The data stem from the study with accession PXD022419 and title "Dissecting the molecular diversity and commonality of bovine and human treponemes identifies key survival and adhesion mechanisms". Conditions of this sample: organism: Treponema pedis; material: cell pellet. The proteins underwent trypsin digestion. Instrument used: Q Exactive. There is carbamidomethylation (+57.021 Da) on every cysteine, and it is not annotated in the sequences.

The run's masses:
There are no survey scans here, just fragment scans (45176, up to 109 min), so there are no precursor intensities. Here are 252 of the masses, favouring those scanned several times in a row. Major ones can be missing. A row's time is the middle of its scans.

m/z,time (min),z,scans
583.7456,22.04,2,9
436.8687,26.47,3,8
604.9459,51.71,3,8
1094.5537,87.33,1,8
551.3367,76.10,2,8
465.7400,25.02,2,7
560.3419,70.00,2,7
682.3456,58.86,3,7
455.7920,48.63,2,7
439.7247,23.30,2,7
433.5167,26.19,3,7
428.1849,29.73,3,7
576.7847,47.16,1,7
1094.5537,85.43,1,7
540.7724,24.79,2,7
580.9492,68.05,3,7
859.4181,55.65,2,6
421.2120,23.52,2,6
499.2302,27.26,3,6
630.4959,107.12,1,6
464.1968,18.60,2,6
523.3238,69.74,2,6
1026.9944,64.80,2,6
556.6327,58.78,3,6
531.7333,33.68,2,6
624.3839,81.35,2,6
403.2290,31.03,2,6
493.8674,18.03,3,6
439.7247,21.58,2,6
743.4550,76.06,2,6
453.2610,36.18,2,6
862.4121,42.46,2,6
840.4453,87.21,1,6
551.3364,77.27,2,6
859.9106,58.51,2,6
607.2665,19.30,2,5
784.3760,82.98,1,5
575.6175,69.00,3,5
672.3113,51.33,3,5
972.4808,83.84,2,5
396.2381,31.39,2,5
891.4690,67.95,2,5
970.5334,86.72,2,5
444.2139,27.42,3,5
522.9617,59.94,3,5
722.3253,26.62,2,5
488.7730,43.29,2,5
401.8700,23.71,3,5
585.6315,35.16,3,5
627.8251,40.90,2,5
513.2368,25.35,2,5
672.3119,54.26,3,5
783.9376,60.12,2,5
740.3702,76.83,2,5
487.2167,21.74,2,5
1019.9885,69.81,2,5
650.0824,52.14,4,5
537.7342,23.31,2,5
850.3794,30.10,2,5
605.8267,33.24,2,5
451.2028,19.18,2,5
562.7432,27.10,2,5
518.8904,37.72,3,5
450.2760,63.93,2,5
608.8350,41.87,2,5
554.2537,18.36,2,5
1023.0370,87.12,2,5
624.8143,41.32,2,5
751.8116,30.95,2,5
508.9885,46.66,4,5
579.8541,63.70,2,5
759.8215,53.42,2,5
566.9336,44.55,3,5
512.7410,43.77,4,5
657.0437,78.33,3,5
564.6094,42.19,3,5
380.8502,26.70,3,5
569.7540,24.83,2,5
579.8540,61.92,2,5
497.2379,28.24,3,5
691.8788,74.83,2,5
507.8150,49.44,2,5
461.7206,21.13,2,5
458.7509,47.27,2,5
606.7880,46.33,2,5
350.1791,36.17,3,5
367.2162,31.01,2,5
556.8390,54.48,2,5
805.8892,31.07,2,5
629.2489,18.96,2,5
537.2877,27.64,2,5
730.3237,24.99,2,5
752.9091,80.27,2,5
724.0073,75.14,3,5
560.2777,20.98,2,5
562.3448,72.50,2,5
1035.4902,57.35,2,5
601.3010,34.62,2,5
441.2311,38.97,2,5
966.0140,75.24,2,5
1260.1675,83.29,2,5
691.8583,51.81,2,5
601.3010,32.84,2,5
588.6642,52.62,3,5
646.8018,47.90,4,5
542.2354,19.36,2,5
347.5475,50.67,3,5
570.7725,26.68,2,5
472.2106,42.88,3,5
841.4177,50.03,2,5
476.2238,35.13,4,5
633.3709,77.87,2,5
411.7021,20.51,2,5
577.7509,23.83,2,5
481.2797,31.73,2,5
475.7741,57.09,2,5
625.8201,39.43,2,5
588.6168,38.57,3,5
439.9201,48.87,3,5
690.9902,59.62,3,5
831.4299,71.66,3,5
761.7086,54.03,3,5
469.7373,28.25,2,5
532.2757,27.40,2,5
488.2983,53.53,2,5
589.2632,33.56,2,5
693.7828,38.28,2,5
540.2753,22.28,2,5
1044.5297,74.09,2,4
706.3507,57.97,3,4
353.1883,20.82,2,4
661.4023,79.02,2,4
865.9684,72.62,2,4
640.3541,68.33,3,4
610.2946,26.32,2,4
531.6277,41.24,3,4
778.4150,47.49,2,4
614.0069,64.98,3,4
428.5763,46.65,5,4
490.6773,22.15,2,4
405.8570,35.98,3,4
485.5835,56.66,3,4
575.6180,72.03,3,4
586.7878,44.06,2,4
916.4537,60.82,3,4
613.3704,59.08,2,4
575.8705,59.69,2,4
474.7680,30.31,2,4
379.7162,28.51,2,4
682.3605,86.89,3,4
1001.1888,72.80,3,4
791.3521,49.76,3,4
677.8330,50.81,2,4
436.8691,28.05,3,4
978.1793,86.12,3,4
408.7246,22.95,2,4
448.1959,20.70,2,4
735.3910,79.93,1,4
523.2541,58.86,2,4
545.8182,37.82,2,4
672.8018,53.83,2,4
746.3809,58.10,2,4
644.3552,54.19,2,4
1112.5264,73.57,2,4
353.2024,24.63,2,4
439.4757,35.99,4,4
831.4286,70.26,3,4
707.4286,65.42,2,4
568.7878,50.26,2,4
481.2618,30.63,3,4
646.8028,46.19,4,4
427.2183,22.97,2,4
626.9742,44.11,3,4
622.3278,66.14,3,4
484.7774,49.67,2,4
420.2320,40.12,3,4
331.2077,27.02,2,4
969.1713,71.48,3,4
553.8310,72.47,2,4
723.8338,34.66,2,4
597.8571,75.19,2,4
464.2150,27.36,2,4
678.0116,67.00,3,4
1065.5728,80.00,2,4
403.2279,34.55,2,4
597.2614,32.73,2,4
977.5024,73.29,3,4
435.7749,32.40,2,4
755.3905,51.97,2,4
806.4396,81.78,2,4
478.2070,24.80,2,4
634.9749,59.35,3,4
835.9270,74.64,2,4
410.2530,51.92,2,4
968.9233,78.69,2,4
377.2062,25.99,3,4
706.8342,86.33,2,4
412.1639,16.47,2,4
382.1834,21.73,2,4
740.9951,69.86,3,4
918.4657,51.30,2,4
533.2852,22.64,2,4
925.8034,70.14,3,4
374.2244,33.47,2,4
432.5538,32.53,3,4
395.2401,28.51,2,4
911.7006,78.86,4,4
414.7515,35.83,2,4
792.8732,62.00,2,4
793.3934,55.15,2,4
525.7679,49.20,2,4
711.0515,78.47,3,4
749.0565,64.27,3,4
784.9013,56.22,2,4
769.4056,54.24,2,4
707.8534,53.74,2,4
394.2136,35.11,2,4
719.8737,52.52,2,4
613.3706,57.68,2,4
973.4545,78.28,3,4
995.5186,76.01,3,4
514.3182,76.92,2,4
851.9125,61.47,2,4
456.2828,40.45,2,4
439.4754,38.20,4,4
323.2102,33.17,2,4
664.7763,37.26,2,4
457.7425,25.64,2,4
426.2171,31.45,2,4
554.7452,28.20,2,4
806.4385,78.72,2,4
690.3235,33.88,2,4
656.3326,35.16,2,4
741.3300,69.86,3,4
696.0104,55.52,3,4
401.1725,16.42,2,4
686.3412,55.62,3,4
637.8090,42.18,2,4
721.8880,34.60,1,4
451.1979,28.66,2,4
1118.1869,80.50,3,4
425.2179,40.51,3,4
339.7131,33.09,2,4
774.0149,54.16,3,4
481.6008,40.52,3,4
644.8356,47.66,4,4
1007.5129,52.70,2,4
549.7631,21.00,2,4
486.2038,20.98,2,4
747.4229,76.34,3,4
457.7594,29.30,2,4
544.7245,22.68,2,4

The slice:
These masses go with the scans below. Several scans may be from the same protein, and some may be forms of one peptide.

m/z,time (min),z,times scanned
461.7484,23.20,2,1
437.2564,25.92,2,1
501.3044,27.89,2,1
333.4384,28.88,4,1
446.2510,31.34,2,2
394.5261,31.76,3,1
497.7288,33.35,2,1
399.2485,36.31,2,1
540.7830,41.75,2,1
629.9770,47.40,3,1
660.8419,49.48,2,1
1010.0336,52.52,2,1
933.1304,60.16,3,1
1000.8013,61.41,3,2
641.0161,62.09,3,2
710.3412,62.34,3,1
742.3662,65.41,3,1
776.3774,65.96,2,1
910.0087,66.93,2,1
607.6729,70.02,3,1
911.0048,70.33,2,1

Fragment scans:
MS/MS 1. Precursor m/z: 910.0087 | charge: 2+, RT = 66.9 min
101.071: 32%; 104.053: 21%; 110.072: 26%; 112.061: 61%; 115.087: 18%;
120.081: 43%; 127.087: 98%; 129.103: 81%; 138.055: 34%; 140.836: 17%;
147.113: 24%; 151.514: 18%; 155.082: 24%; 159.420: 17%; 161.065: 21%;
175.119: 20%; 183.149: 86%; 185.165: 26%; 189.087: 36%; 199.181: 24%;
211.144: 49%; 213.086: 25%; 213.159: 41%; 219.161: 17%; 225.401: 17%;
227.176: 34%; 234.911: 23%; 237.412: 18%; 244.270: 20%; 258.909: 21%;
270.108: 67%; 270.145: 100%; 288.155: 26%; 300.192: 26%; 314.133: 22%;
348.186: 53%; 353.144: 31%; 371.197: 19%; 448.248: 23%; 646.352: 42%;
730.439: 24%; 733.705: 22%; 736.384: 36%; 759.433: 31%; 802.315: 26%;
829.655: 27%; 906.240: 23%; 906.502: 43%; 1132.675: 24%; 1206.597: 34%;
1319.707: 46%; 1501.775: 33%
Proposed peptide: TSVLVIEDLISTGGSSIK (0.90)
From: Orotate phosphoribosyltransferase (pyrE, S5ZPT2, Treponema pedis)
Assigned peaks:
129.10 → y1-H2O
147.11 → y1
189.09 → b2
270.15 → b3-H2O
288.16 → b3
736.38 → y8
1319.71 → y13

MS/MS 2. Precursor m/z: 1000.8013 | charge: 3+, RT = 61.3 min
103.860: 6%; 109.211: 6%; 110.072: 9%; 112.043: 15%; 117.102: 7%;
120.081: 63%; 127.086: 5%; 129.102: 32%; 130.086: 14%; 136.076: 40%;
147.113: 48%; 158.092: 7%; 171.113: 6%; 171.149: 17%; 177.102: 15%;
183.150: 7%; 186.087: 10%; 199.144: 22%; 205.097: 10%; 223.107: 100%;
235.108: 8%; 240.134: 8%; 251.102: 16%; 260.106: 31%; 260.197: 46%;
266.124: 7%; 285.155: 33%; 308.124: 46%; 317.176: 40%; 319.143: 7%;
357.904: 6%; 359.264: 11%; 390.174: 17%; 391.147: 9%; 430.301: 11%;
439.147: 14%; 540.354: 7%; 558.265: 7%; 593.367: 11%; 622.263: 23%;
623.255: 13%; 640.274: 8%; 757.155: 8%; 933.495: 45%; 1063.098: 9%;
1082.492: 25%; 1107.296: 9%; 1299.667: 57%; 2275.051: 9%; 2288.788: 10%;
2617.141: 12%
Proposed peptide: SYGFNAVVWSSLDDTCHQPNEYAVIK (0.90)
From: Diaminopimelate aminotransferase (TPE_0035, S5ZX09, Treponema pedis)
Assigned peaks:
110.07 → immonium H
120.08 → immonium F
129.10 → y1-H2O
130.09 → y1-NH3
136.08 → immonium Y
147.11 → y1
158.09 → int NA-CO
171.11 → int AV
171.15 → int VV-CO
177.10 → int GF-CO
186.09 → int NA
199.14 → int VV
205.10 → int GF
223.11 → a2
235.11 → int YA
251.10 → b2
260.20 → y2
266.12 → int HQ
285.16 → int NAV
308.12 → b3
359.26 → y3
390.17 → int GFNA
430.30 → y4
593.37 → y5
622.26 → b6-H2O
640.27 → b6
933.50 → y8

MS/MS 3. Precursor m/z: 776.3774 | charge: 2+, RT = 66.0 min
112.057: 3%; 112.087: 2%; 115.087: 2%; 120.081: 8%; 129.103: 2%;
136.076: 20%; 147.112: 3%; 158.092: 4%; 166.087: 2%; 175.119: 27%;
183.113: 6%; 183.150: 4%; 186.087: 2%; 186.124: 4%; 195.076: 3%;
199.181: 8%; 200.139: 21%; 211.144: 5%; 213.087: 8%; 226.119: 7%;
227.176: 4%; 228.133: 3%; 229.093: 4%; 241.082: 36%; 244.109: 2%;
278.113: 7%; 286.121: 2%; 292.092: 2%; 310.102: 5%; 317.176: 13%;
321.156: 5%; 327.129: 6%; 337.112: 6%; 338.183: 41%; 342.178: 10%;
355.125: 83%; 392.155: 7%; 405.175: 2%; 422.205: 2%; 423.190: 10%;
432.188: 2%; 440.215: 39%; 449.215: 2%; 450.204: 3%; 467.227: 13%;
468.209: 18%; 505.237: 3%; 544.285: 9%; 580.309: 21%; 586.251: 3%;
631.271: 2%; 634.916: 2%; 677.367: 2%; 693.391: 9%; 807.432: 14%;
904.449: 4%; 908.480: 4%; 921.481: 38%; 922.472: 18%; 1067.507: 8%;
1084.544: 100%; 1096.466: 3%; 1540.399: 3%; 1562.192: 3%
Proposed peptide: not identified

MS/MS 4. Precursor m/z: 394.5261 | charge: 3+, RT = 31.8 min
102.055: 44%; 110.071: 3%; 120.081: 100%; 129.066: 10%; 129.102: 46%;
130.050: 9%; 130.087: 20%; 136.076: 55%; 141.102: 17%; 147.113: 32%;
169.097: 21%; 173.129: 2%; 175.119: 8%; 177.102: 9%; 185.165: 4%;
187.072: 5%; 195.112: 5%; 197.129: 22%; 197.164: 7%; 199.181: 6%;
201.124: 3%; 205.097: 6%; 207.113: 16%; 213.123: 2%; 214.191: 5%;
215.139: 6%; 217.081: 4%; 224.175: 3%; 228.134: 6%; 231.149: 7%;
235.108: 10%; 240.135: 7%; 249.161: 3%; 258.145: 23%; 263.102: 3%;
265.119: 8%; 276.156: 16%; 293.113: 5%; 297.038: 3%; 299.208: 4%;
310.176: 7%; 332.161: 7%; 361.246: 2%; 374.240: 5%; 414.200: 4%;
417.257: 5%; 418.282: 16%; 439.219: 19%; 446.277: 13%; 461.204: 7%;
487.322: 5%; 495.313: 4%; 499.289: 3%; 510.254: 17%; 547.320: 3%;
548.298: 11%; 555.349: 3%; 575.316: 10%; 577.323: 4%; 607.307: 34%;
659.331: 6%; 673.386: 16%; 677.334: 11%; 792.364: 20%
Proposed peptide: EIFDEMNKR (0.99)
From: Diaminopimelate aminotransferase (TPE_0035, S5ZX09, Treponema pedis)
Assigned peaks:
102.06 → a1
120.08 → immonium F
175.12 → y1
215.14 → a2
417.26 → y3
548.30 → y4
659.33 → y5-H2O
677.33 → y5
792.36 → y6
Probable second peptide in the scan: KLGFEPAYEK/3 at m/z 394.55, with y1 147.11, y2 276.16, b3 299.21, y3 439.22, b4 446.28, y4 510.25, b5 575.32, y5 607.31

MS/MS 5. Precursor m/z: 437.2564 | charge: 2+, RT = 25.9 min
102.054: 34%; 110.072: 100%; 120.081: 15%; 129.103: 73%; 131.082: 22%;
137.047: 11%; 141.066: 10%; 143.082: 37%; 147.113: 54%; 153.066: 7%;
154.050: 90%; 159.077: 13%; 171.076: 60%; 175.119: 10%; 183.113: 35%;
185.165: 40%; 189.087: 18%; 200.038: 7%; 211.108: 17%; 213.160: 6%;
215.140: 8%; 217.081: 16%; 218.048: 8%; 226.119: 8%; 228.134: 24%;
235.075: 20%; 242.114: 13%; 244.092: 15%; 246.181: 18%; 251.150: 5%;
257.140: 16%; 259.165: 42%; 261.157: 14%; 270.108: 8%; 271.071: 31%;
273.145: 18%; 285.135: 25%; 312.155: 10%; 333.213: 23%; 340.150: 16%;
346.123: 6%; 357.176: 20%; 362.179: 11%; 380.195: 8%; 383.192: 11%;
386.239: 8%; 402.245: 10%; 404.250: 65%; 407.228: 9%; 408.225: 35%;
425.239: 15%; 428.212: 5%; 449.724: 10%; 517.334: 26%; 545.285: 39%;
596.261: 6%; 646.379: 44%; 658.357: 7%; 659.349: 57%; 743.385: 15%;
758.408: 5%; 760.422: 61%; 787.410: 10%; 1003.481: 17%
Proposed peptide: LNEIASVK (0.99)
From: Phosphohexose mutase (TPE_2214, S6A1H9, Treponema pedis)
Assigned peaks:
102.05 → immonium E
129.10 → y1-H2O
147.11 → y1
211.11 → b2-NH3
228.13 → b2
246.18 → y2
333.21 → y3
340.15 → b3-NH3
357.18 → b3
386.24 → y4-H2O
404.25 → y4
428.21 → int NEIA
517.33 → y5
646.38 → y6
743.39 → y7-NH3
760.42 → y7
Probable second peptide in the scan: SM[Oxidation]ASEEIHFNK/3 at m/z 436.87, with b2 235.08, y2 261.16, y3 408.23, y4 545.29, y6 787.41, y8 1003.48

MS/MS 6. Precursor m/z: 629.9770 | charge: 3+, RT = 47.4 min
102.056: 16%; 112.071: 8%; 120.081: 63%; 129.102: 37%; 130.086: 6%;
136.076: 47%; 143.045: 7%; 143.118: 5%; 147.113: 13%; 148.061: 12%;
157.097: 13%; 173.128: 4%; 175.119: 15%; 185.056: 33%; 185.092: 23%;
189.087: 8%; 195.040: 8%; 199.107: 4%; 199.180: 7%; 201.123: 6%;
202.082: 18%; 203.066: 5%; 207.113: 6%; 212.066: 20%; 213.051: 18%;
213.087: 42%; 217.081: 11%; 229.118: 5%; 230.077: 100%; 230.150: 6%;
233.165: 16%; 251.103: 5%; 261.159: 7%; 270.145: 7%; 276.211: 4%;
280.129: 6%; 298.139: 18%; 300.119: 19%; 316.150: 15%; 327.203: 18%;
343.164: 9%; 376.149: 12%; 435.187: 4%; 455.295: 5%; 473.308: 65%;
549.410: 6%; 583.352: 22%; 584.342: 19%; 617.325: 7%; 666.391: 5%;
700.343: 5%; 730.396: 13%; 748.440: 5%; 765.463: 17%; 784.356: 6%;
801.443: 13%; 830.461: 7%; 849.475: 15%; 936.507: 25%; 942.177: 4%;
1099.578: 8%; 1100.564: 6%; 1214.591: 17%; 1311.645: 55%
Proposed peptide: DNLFSPDYSTFQPTKK (0.99)
From: Diaminopimelate aminotransferase (TPE_0035, S5ZX09, Treponema pedis)
Assigned peaks:
120.08 → immonium F
129.10 → y1-H2O
130.09 → y1-NH3
136.08 → immonium Y
147.11 → y1
157.10 → int SP-CO
185.09 → int SP
189.09 → int ST
199.11 → int PT
202.08 → a2
212.07 → b2-H2O
213.05 → b2-NH3
213.09 → int PD
230.08 → b2
230.15 → int TK
233.17 → int LF-CO
251.10 → int YS
261.16 → int LF
300.12 → int SPD
327.20 → int PTK
343.16 → b3
376.15 → int PDY
455.30 → y4-H2O
473.31 → y4
583.35 → y5-H2O
584.34 → y5-NH3
748.44 → y6
849.48 → y7
936.51 → y8
1099.58 → y9
1214.59 → y10
1311.65 → y11

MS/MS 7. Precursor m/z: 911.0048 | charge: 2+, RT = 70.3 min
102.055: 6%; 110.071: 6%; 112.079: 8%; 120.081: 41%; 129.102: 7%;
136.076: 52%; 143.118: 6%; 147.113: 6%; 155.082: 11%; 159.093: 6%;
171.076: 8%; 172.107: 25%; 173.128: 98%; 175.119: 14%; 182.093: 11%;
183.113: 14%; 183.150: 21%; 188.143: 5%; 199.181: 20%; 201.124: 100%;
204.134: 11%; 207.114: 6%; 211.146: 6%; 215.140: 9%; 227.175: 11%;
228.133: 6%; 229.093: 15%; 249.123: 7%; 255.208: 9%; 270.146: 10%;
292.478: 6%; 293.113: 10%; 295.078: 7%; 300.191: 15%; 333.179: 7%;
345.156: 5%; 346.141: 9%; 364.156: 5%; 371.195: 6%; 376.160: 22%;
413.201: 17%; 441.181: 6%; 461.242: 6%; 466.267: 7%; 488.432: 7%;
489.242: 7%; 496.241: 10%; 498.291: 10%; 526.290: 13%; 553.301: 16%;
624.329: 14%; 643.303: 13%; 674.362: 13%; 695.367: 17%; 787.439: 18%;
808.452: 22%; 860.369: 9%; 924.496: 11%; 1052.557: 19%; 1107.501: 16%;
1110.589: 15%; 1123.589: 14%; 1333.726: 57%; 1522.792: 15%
Proposed peptide: SIVTSPLSDLIAASYGVK (0.99)
From: Phosphohexose mutase (TPE_2214, S6A1H9, Treponema pedis)
Assigned peaks:
129.10 → y1-H2O
136.08 → immonium Y
147.11 → y1
173.13 → a2
183.11 → b2-H2O
199.18 → int LI-CO
201.12 → b2
227.18 → int LI
300.19 → b3
413.20 → int PLSD
466.27 → y4
553.30 → y5
624.33 → y6
695.37 → y7
808.45 → y8
1123.59 → y11
1333.73 → y13

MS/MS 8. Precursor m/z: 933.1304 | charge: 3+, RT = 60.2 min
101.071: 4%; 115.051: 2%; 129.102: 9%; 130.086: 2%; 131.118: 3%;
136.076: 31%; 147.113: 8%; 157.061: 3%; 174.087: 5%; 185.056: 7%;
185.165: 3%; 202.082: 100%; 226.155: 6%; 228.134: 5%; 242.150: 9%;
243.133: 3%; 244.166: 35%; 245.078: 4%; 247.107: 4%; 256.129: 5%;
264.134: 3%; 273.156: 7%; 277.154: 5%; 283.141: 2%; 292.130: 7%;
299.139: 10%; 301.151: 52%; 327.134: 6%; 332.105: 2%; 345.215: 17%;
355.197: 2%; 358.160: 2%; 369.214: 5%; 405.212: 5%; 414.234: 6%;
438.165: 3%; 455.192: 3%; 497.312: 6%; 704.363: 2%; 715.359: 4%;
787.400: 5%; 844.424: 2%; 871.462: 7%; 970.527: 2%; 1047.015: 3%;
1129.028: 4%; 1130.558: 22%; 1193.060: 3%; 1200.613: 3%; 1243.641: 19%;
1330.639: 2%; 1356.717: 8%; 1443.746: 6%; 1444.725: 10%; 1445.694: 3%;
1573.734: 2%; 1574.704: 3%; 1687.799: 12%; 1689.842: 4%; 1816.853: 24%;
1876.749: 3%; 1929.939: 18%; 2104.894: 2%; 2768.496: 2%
Proposed peptide: SNVLQYYLEDESIICVRPSGTEPK (0.99)
From: Phosphohexose mutase (TPE_2214, S6A1H9, Treponema pedis)
Assigned peaks:
101.07 → immonium Q
129.10 → y1-H2O
130.09 → y1-NH3
136.08 → immonium Y
147.11 → y1
174.09 → a2
185.06 → b2-NH3
202.08 → b2
226.16 → y2-H2O
242.15 → int LQ
243.13 → int LE
244.17 → y2
245.08 → int ED
264.13 → int QY-CO
273.16 → a3
277.15 → int YL
283.14 → b3-H2O
292.13 → int QY
299.14 → int YY-CO
301.15 → b3
327.13 → int YY
332.11 → int DES
355.20 → y3-H2O
358.16 → int LED
405.21 → int LQY
414.23 → b4
455.19 → int QYY
715.36 → y7
844.42 → y15(2+)
871.46 → y8
970.53 → y9
1047.02 → y18(2+)
1130.56 → y10
1243.64 → y11
1356.72 → y12
1443.75 → y13
1687.80 → y15
1816.85 → y16
1929.94 → y17

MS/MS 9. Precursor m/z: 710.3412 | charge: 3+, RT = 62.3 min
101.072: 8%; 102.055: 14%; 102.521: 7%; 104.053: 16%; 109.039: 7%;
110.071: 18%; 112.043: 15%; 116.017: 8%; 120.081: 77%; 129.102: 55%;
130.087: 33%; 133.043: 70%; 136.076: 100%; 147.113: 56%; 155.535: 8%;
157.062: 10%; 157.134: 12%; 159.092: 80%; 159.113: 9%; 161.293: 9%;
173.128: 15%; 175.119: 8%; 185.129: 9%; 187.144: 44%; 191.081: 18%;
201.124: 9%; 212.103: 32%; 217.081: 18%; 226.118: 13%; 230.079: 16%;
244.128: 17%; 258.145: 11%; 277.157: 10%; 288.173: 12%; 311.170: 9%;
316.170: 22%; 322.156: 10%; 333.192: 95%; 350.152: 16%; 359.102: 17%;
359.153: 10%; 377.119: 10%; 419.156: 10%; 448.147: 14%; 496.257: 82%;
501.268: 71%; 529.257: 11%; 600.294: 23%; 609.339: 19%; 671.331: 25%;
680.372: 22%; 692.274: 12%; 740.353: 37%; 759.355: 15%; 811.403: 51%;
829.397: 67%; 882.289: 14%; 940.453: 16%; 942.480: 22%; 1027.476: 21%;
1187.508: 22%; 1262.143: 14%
Proposed peptide: DKDGIAASAICSEMALYWK (0.99)
From: Phosphohexose mutase (TPE_2214, S6A1H9, Treponema pedis)
Assigned peaks:
102.06 → immonium E
104.05 → immonium M
129.10 → y1-H2O
130.09 → y1-NH3
133.04 → immonium C(cam)
136.08 → immonium Y
147.11 → y1
157.13 → int IA-CO
159.09 → immonium W
185.13 → int IA
217.08 → int SE
226.12 → b2-H2O
244.13 → b2
316.17 → y2-NH3
333.19 → y2
359.15 → b3
419.16 → int SEMA
496.26 → y3
529.26 → b5
600.29 → b6
609.34 → y4
671.33 → b7
680.37 → y5
740.35 → b8-H2O
811.40 → y6
829.40 → b9
940.45 → y7
942.48 → b10
1027.48 → y8
1187.51 → y9

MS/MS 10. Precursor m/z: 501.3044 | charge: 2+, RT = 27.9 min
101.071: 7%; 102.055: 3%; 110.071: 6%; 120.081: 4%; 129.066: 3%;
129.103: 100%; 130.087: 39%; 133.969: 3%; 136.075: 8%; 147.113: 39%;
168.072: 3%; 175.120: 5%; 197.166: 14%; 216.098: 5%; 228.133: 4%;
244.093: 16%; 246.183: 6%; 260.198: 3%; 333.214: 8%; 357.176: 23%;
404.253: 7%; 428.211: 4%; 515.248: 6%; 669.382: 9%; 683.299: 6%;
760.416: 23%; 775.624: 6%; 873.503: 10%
Against scan 5, this peptide measures about 128.10 Da heavier. Recurring here: that scan's y1, y2, y3, y4 and y7.
Proposed peptide: KLNEIASVK (0.99)
From: Phosphohexose mutase (TPE_2214, S6A1H9, Treponema pedis)
Assigned peaks:
102.06 → immonium E
129.10 → y1-H2O
130.09 → y1-NH3
147.11 → y1
246.18 → y2
333.21 → y3
357.18 → int LNE
404.25 → y4
428.21 → int NEIA
669.38 → b6
760.42 → y7
873.50 → y8

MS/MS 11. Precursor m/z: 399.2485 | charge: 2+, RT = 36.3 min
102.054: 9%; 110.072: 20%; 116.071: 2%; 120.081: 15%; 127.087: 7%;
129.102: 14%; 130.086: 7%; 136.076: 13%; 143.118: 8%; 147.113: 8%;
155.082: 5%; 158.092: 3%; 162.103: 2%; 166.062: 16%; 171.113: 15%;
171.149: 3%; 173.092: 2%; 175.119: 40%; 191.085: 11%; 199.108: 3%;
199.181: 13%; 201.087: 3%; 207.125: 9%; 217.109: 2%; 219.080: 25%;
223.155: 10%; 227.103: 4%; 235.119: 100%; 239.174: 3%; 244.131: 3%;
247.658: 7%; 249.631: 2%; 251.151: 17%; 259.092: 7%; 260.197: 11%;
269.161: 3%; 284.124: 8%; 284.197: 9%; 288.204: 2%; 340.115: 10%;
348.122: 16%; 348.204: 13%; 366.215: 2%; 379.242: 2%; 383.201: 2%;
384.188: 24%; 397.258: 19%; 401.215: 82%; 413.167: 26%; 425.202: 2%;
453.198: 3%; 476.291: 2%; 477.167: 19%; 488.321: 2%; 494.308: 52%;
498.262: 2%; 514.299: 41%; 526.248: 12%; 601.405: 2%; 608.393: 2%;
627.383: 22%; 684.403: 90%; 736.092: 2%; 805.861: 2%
Proposed peptide: LGIIPER (0.99)
From: Diaminopimelate aminotransferase (TPE_0035, S5ZX09, Treponema pedis)
Assigned peaks:
102.05 → immonium E
143.12 → a2
158.09 → y1-NH3
171.11 → b2
175.12 → y1
284.20 → b3
383.20 → y3-H2O
384.19 → y3-NH3
401.22 → y3
514.30 → y4
627.38 → y5
684.40 → y6
Probable second peptide in the scan: M[Oxidation]AEEIIPHLK/3 at m/z 399.55, with y1 147.11, b2 219.08, y2 260.20, b3 348.12, y3 397.26, b4 477.17, y4 494.31

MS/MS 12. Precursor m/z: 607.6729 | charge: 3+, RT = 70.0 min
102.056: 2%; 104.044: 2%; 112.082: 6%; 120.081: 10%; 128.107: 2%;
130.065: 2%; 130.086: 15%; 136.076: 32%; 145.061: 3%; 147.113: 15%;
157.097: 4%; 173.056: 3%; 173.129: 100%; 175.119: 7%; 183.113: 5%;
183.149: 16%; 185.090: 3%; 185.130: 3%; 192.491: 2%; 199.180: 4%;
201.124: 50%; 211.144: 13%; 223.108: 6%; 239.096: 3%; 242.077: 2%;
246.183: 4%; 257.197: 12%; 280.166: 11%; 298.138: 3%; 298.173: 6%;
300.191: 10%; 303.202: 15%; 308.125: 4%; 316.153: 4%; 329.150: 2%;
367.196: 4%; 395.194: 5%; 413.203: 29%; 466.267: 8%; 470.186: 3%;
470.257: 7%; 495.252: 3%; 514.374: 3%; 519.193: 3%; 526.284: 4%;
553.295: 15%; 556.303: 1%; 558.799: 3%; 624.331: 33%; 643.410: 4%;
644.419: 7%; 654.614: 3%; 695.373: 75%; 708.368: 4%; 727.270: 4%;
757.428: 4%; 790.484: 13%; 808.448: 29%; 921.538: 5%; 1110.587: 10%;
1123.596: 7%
The same neutral mass as scan 7, at another charge and at about the same time. The peaks in common include that scan's b3, y1, y4, y5, y6, y7, y8 and y11.
Proposed peptide: SIVTSPLSDLIAASYGVK (0.99)
From: Phosphohexose mutase (TPE_2214, S6A1H9, Treponema pedis)
Assigned peaks:
130.09 → y1-NH3
136.08 → immonium Y
147.11 → y1
157.10 → int GV
173.13 → a2
183.11 → b2-H2O
183.15 → int PL-CO
185.09 → int SP
185.13 → int IA
201.12 → b2
211.14 → int PL
246.18 → y2
280.17 → int SPL-H2O
298.17 → int SPL
300.19 → b3
303.20 → y3
308.13 → int SYG
413.20 → int PLSD
466.27 → y4
470.26 → b5-H2O
526.28 → int PLSDL
553.30 → y5
624.33 → y6
695.37 → y7
808.45 → y8
921.54 → y9
1123.60 → y11

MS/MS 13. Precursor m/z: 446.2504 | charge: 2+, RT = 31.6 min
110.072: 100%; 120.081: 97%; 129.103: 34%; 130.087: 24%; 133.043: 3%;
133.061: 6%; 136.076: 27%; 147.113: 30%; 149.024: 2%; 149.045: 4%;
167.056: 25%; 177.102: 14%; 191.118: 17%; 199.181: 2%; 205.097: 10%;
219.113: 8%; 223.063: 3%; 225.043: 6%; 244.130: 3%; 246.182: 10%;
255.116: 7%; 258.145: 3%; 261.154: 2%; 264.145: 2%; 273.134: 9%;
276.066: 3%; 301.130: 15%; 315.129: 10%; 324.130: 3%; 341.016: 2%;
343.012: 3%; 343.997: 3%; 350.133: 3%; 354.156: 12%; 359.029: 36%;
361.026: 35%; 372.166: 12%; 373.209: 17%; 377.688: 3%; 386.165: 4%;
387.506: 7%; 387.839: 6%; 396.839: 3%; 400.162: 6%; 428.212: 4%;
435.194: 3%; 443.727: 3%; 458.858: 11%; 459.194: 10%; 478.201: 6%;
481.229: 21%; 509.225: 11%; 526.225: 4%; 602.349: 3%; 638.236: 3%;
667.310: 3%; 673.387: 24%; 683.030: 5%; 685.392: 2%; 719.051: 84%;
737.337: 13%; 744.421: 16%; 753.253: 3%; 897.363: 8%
Proposed peptide: FAANEIVK (0.85)
From: Cyclic nucleotide-binding domain-containing protein (HMPREF9195_01335, A0AA87NRK7, Treponema medium)
Assigned peaks:
120.08 → immonium F
129.10 → y1-H2O
130.09 → y1-NH3
147.11 → y1
191.12 → a2
219.11 → b2
246.18 → y2
315.13 → int ANE
386.17 → int AANE
428.21 → int ANEI
602.35 → y5
673.39 → y6
744.42 → y7
Probable second peptide in the scan: HYAHIDCPGHADYVK/4 at m/z 446.46, with b2 301.13, b3 372.17, b4 509.23, b6 737.34, b7 897.36

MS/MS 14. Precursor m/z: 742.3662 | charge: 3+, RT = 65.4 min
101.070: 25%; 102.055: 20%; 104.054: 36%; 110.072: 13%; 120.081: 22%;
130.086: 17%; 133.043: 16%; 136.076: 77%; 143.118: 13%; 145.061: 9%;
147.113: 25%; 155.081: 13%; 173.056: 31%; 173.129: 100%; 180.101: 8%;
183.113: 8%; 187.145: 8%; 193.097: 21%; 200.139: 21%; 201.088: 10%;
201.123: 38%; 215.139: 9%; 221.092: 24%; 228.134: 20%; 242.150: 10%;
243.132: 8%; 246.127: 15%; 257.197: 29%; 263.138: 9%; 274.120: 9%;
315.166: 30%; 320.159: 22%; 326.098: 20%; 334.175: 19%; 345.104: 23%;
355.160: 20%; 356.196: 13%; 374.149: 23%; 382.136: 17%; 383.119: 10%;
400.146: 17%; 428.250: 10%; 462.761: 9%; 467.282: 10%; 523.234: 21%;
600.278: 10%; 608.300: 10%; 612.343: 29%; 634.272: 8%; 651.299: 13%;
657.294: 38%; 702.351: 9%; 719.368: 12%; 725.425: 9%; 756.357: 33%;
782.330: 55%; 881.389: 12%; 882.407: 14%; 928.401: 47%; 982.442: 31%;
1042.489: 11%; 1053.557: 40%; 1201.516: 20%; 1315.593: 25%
Proposed peptide: TVNLQYPGAEGLTVMQNMMK (0.99)
From: Phosphohexose mutase (TPE_2214, S6A1H9, Treponema pedis)
Assigned peaks:
101.07 → immonium Q
102.06 → immonium E
104.05 → immonium M
130.09 → y1-NH3
136.08 → immonium Y
147.11 → y1
173.13 → a2
183.11 → b2-H2O
201.12 → b2
315.17 → b3
355.16 → int PGAE
374.15 → int MQN
428.25 → b4
523.23 → y4
634.27 → y5-NH3
651.30 → y5
702.35 → b6-NH3
719.37 → b6
782.33 → y6
881.39 → y7
982.44 → y8

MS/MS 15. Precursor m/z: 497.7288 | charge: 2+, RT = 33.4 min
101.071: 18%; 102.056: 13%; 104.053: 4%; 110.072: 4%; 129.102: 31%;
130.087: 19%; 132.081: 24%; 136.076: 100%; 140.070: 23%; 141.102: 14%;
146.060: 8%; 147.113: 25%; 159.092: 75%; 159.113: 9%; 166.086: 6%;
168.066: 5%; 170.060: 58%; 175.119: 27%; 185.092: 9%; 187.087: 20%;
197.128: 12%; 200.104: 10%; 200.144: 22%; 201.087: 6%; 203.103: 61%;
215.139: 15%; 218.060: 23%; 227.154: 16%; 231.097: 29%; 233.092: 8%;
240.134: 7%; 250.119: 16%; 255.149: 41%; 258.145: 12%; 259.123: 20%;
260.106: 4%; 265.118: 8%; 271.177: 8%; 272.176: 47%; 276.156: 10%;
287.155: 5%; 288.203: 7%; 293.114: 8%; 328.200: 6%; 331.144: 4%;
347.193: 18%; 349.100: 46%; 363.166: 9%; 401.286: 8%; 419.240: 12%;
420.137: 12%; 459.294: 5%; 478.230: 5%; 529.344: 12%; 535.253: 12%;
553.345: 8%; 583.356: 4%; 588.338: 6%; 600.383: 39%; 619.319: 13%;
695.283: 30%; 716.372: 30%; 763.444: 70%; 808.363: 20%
Proposed peptide: WICGMAEK (0.99)
From: Phosphohexose mutase (TPE_2214, S6A1H9, Treponema pedis)
Assigned peaks:
102.06 → immonium E
104.05 → immonium M
129.10 → y1-H2O
130.09 → y1-NH3
147.11 → y1
159.09 → immonium W
258.15 → y2-H2O
259.12 → y5-H2O(2+)
260.11 → int GMA
272.18 → a2
276.16 → y2
331.14 → int ICG
347.19 → y3
349.10 → int CGM
420.14 → int CGMA
478.23 → y4
535.25 → y5
695.28 → y6
808.36 → y7
Probable second peptide in the scan: TEYAQIIR/2 at m/z 497.27, with y1 175.12, b2 231.10, y2 288.20, y3 401.29, y4 529.34, y5 600.38, y6 763.44

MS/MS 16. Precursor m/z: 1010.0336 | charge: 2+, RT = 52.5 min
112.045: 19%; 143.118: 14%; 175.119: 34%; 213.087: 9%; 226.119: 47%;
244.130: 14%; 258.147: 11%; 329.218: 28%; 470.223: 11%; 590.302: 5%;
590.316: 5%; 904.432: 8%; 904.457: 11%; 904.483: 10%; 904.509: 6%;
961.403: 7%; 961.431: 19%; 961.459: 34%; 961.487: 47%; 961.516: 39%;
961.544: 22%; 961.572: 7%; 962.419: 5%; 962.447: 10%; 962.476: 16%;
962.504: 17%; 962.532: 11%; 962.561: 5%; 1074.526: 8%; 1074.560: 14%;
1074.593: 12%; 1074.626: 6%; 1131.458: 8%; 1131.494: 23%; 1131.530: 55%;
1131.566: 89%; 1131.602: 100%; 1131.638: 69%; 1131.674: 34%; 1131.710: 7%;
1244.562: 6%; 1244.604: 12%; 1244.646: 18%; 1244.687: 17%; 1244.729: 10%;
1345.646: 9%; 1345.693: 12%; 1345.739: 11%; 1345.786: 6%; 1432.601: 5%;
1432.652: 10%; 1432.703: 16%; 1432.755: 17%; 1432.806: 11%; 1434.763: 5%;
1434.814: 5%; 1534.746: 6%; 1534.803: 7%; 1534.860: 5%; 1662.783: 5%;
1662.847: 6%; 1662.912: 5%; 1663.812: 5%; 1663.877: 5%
Proposed peptide: VSGIETSTIGIGGGTVAACLR (0.99)
From: Diaminopimelate aminotransferase (TPE_0035, S5ZX09, Treponema pedis)
Assigned peaks:
175.12 → y1
226.12 → b3-H2O
244.13 → b3
258.15 → int SGI
590.30 → y5
904.46 → y9
961.49 → y10
1074.56 → y11
1131.60 → y12
1244.69 → y13
1345.74 → y14
1432.76 → y15
1662.85 → y17

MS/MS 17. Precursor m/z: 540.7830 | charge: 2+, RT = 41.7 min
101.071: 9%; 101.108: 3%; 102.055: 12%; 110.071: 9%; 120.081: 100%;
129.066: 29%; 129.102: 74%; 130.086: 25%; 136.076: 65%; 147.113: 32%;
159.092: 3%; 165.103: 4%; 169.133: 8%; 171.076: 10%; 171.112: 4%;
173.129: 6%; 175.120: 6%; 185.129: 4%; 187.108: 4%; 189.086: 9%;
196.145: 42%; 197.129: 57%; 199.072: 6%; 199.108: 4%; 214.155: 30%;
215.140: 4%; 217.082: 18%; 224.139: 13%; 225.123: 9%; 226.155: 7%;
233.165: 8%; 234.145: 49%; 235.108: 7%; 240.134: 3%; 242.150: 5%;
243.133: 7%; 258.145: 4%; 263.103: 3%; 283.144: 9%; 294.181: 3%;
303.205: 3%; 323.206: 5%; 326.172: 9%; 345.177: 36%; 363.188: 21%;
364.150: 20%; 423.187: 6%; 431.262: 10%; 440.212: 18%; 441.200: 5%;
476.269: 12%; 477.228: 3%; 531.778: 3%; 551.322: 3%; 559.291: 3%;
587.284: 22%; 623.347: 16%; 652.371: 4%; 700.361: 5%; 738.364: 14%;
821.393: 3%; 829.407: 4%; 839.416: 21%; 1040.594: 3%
Proposed peptide: QITDFIESK (0.99)
From: Diaminopimelate aminotransferase (TPE_0035, S5ZX09, Treponema pedis)
Assigned peaks:
101.07 → a1
101.11 → immonium K
102.06 → immonium E
120.08 → immonium F
129.10 → y1-H2O
130.09 → y1-NH3
147.11 → y1
189.09 → int TD-CO
197.13 → int IT-H2O
199.07 → int TD-H2O
214.16 → a2
215.14 → int IT
217.08 → int TD
224.14 → b2-H2O
225.12 → b2-NH3
234.15 → y2
235.11 → int DF-CO
242.15 → b2
243.13 → int IE
263.10 → int DF
326.17 → b3-NH3
345.18 → y3-H2O
363.19 → y3
364.15 → int TDF
440.21 → b4-H2O
441.20 → b4-NH3
476.27 → y4
531.78 → p-H2O(2+)
587.28 → b5-H2O
700.36 → b6-H2O
738.36 → y6
829.41 → b7-H2O
839.42 → y7

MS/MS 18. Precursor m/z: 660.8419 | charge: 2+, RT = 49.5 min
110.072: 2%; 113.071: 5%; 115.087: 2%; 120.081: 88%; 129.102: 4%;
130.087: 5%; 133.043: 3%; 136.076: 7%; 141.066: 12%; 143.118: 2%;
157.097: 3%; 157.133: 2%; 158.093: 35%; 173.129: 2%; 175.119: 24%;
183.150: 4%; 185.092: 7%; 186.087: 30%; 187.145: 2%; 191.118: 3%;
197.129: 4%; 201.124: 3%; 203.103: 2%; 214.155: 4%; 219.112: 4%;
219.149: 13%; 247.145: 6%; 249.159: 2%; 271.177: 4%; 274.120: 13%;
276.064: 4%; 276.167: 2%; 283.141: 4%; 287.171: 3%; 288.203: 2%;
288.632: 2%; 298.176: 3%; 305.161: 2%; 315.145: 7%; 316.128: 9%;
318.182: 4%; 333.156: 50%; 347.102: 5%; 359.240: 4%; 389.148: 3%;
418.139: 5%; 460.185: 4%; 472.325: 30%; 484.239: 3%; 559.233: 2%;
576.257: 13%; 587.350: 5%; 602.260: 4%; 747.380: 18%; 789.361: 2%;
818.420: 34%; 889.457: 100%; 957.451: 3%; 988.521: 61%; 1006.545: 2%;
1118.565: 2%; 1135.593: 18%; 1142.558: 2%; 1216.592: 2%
Proposed peptide: NAFVAACDLALR (0.99)
From: Diaminopimelate aminotransferase (TPE_0035, S5ZX09, Treponema pedis)
Assigned peaks:
120.08 → immonium F
133.04 → immonium C(cam)
158.09 → a2
175.12 → y1
186.09 → b2
191.12 → int AF-CO
219.11 → int AF
219.15 → int FV-CO
247.15 → int FV
271.18 → y2-NH3
276.06 → int CD
288.20 → y2
305.16 → a3
315.15 → b3-H2O
316.13 → b3-NH3
318.18 → int AFV
333.16 → b3
347.10 → int ACD
359.24 → y3
389.15 → int CDL
418.14 → int AACD
460.19 → int ACDL
472.33 → y4
587.35 → y5
747.38 → y6
818.42 → y7
889.46 → y8
988.52 → y9
1118.57 → y10-NH3
1135.59 → y10

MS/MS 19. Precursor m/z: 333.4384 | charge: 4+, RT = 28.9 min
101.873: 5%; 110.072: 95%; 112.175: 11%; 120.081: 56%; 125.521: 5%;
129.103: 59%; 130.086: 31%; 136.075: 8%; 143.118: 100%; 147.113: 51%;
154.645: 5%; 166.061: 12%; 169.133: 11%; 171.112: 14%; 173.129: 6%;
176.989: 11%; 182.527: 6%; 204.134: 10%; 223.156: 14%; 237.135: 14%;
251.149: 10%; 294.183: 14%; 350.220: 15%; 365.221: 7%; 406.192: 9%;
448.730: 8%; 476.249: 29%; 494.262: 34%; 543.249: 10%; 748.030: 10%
Proposed peptide: not identified

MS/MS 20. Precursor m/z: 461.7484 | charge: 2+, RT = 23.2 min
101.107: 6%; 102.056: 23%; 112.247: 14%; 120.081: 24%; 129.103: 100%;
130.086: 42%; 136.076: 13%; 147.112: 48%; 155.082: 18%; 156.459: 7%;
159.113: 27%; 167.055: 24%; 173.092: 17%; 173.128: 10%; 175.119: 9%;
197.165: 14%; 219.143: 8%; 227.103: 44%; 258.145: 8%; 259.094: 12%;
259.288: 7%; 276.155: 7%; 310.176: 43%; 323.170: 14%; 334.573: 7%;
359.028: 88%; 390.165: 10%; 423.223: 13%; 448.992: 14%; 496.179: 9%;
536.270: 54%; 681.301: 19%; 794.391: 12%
Proposed peptide: KIEEFEK (0.99)
From: Phosphohexose mutase (TPE_2214, S6A1H9, Treponema pedis)
Assigned peaks:
101.11 → a1
102.06 → immonium E
120.08 → immonium F
129.10 → y1-H2O
130.09 → y1-NH3
147.11 → y1
258.15 → y2-H2O
276.16 → y2
423.22 → y3
681.30 → y5
794.39 → y6

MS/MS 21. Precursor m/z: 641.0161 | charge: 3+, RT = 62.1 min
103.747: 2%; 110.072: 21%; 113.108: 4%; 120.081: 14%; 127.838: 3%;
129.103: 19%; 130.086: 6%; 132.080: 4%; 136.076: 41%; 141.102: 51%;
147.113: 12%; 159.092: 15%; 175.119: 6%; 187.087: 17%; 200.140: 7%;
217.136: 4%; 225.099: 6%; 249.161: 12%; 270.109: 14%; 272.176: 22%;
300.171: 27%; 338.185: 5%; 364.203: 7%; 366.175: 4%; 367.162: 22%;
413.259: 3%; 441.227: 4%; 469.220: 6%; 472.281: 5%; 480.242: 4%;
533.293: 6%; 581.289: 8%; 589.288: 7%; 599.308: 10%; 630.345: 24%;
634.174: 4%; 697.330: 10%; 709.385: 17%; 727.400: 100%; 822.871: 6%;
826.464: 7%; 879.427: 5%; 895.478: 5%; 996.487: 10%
Proposed peptide: LWIMSHLDVVPPGDLTK (0.99)
From: Diaminopimelate aminotransferase (TPE_0035, S5ZX09, Treponema pedis)
Assigned peaks:
110.07 → immonium H
129.10 → y1-H2O
130.09 → y1-NH3
147.11 → y1
159.09 → immonium W
225.10 → int SH
270.11 → int PGD
272.18 → a2
300.17 → b2
338.19 → int SHL
364.20 → y7(2+)
366.18 → int HLD
367.16 → int PPGD
413.26 → b3
469.22 → int IMSH
480.24 → int PPGDL
533.29 → y5
581.29 → int PPGDLT
630.35 → y6
709.39 → y7-H2O
727.40 → y7
826.46 → y8
895.48 → y16-H2O(2+)

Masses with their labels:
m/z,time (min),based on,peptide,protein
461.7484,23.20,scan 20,KIEEFEK,Phosphohexose mutase (S6A1H9)
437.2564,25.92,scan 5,LNEIASVK,Phosphohexose mutase (S6A1H9)
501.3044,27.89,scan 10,KLNEIASVK,Phosphohexose mutase (S6A1H9)
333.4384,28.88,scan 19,unknown,-
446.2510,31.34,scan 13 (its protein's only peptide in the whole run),FAANEIVK,Cyclic nucleotide-binding domain-containing protein (A0AA87NRK7) (rests on one peptide)
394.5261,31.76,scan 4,EIFDEMNKR,Diaminopimelate aminotransferase (S5ZX09)
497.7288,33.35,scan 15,WICGMAEK,Phosphohexose mutase (S6A1H9)
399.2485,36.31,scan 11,LGIIPER,Diaminopimelate aminotransferase (S5ZX09)
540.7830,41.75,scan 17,QITDFIESK,Diaminopimelate aminotransferase (S5ZX09)
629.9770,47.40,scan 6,DNLFSPDYSTFQPTKK,Diaminopimelate aminotransferase (S5ZX09)
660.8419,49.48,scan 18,NAFVAACDLALR,Diaminopimelate aminotransferase (S5ZX09)
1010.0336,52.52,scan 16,VSGIETSTIGIGGGTVAACLR,Diaminopimelate aminotransferase (S5ZX09)
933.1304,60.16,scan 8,SNVLQYYLEDESIICVRPSGTEPK,Phosphohexose mutase (S6A1H9)
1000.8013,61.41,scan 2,SYGFNAVVWSSLDDTCHQPNEYAVIK,Diaminopimelate aminotransferase (S5ZX09)
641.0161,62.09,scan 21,LWIMSHLDVVPPGDLTK,Diaminopimelate aminotransferase (S5ZX09)
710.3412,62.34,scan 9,DKDGIAASAICSEMALYWK,Phosphohexose mutase (S6A1H9)
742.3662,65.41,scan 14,TVNLQYPGAEGLTVMQNMMK,Phosphohexose mutase (S6A1H9)
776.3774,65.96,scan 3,unknown,-
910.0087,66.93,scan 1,TSVLVIEDLISTGGSSIK,pyrE
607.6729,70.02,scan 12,SIVTSPLSDLIAASYGVK,Phosphohexose mutase (S6A1H9)
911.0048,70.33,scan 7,SIVTSPLSDLIAASYGVK,Phosphohexose mutase (S6A1H9)

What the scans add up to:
- Scans 2, 4, 6, 11, 16, 17, 18 and 21: 8 peptides of Diaminopimelate aminotransferase (TPE_0035, S5ZX09, Treponema pedis). These scans cover residues 6-14, 90-106, 146-152, 228-239, 251-266, 296-304 and 346-392 of its 407 residues.
- Scans 5, 7, 8, 9, 10, 12, 14, 15 and 20: 8 peptides of Phosphohexose mutase (TPE_2214, S6A1H9, Treponema pedis). These scans cover residues 360-377, 387-394, 421-439, 463-482, 488-496, 525-548 and 573-579 of its 587 residues.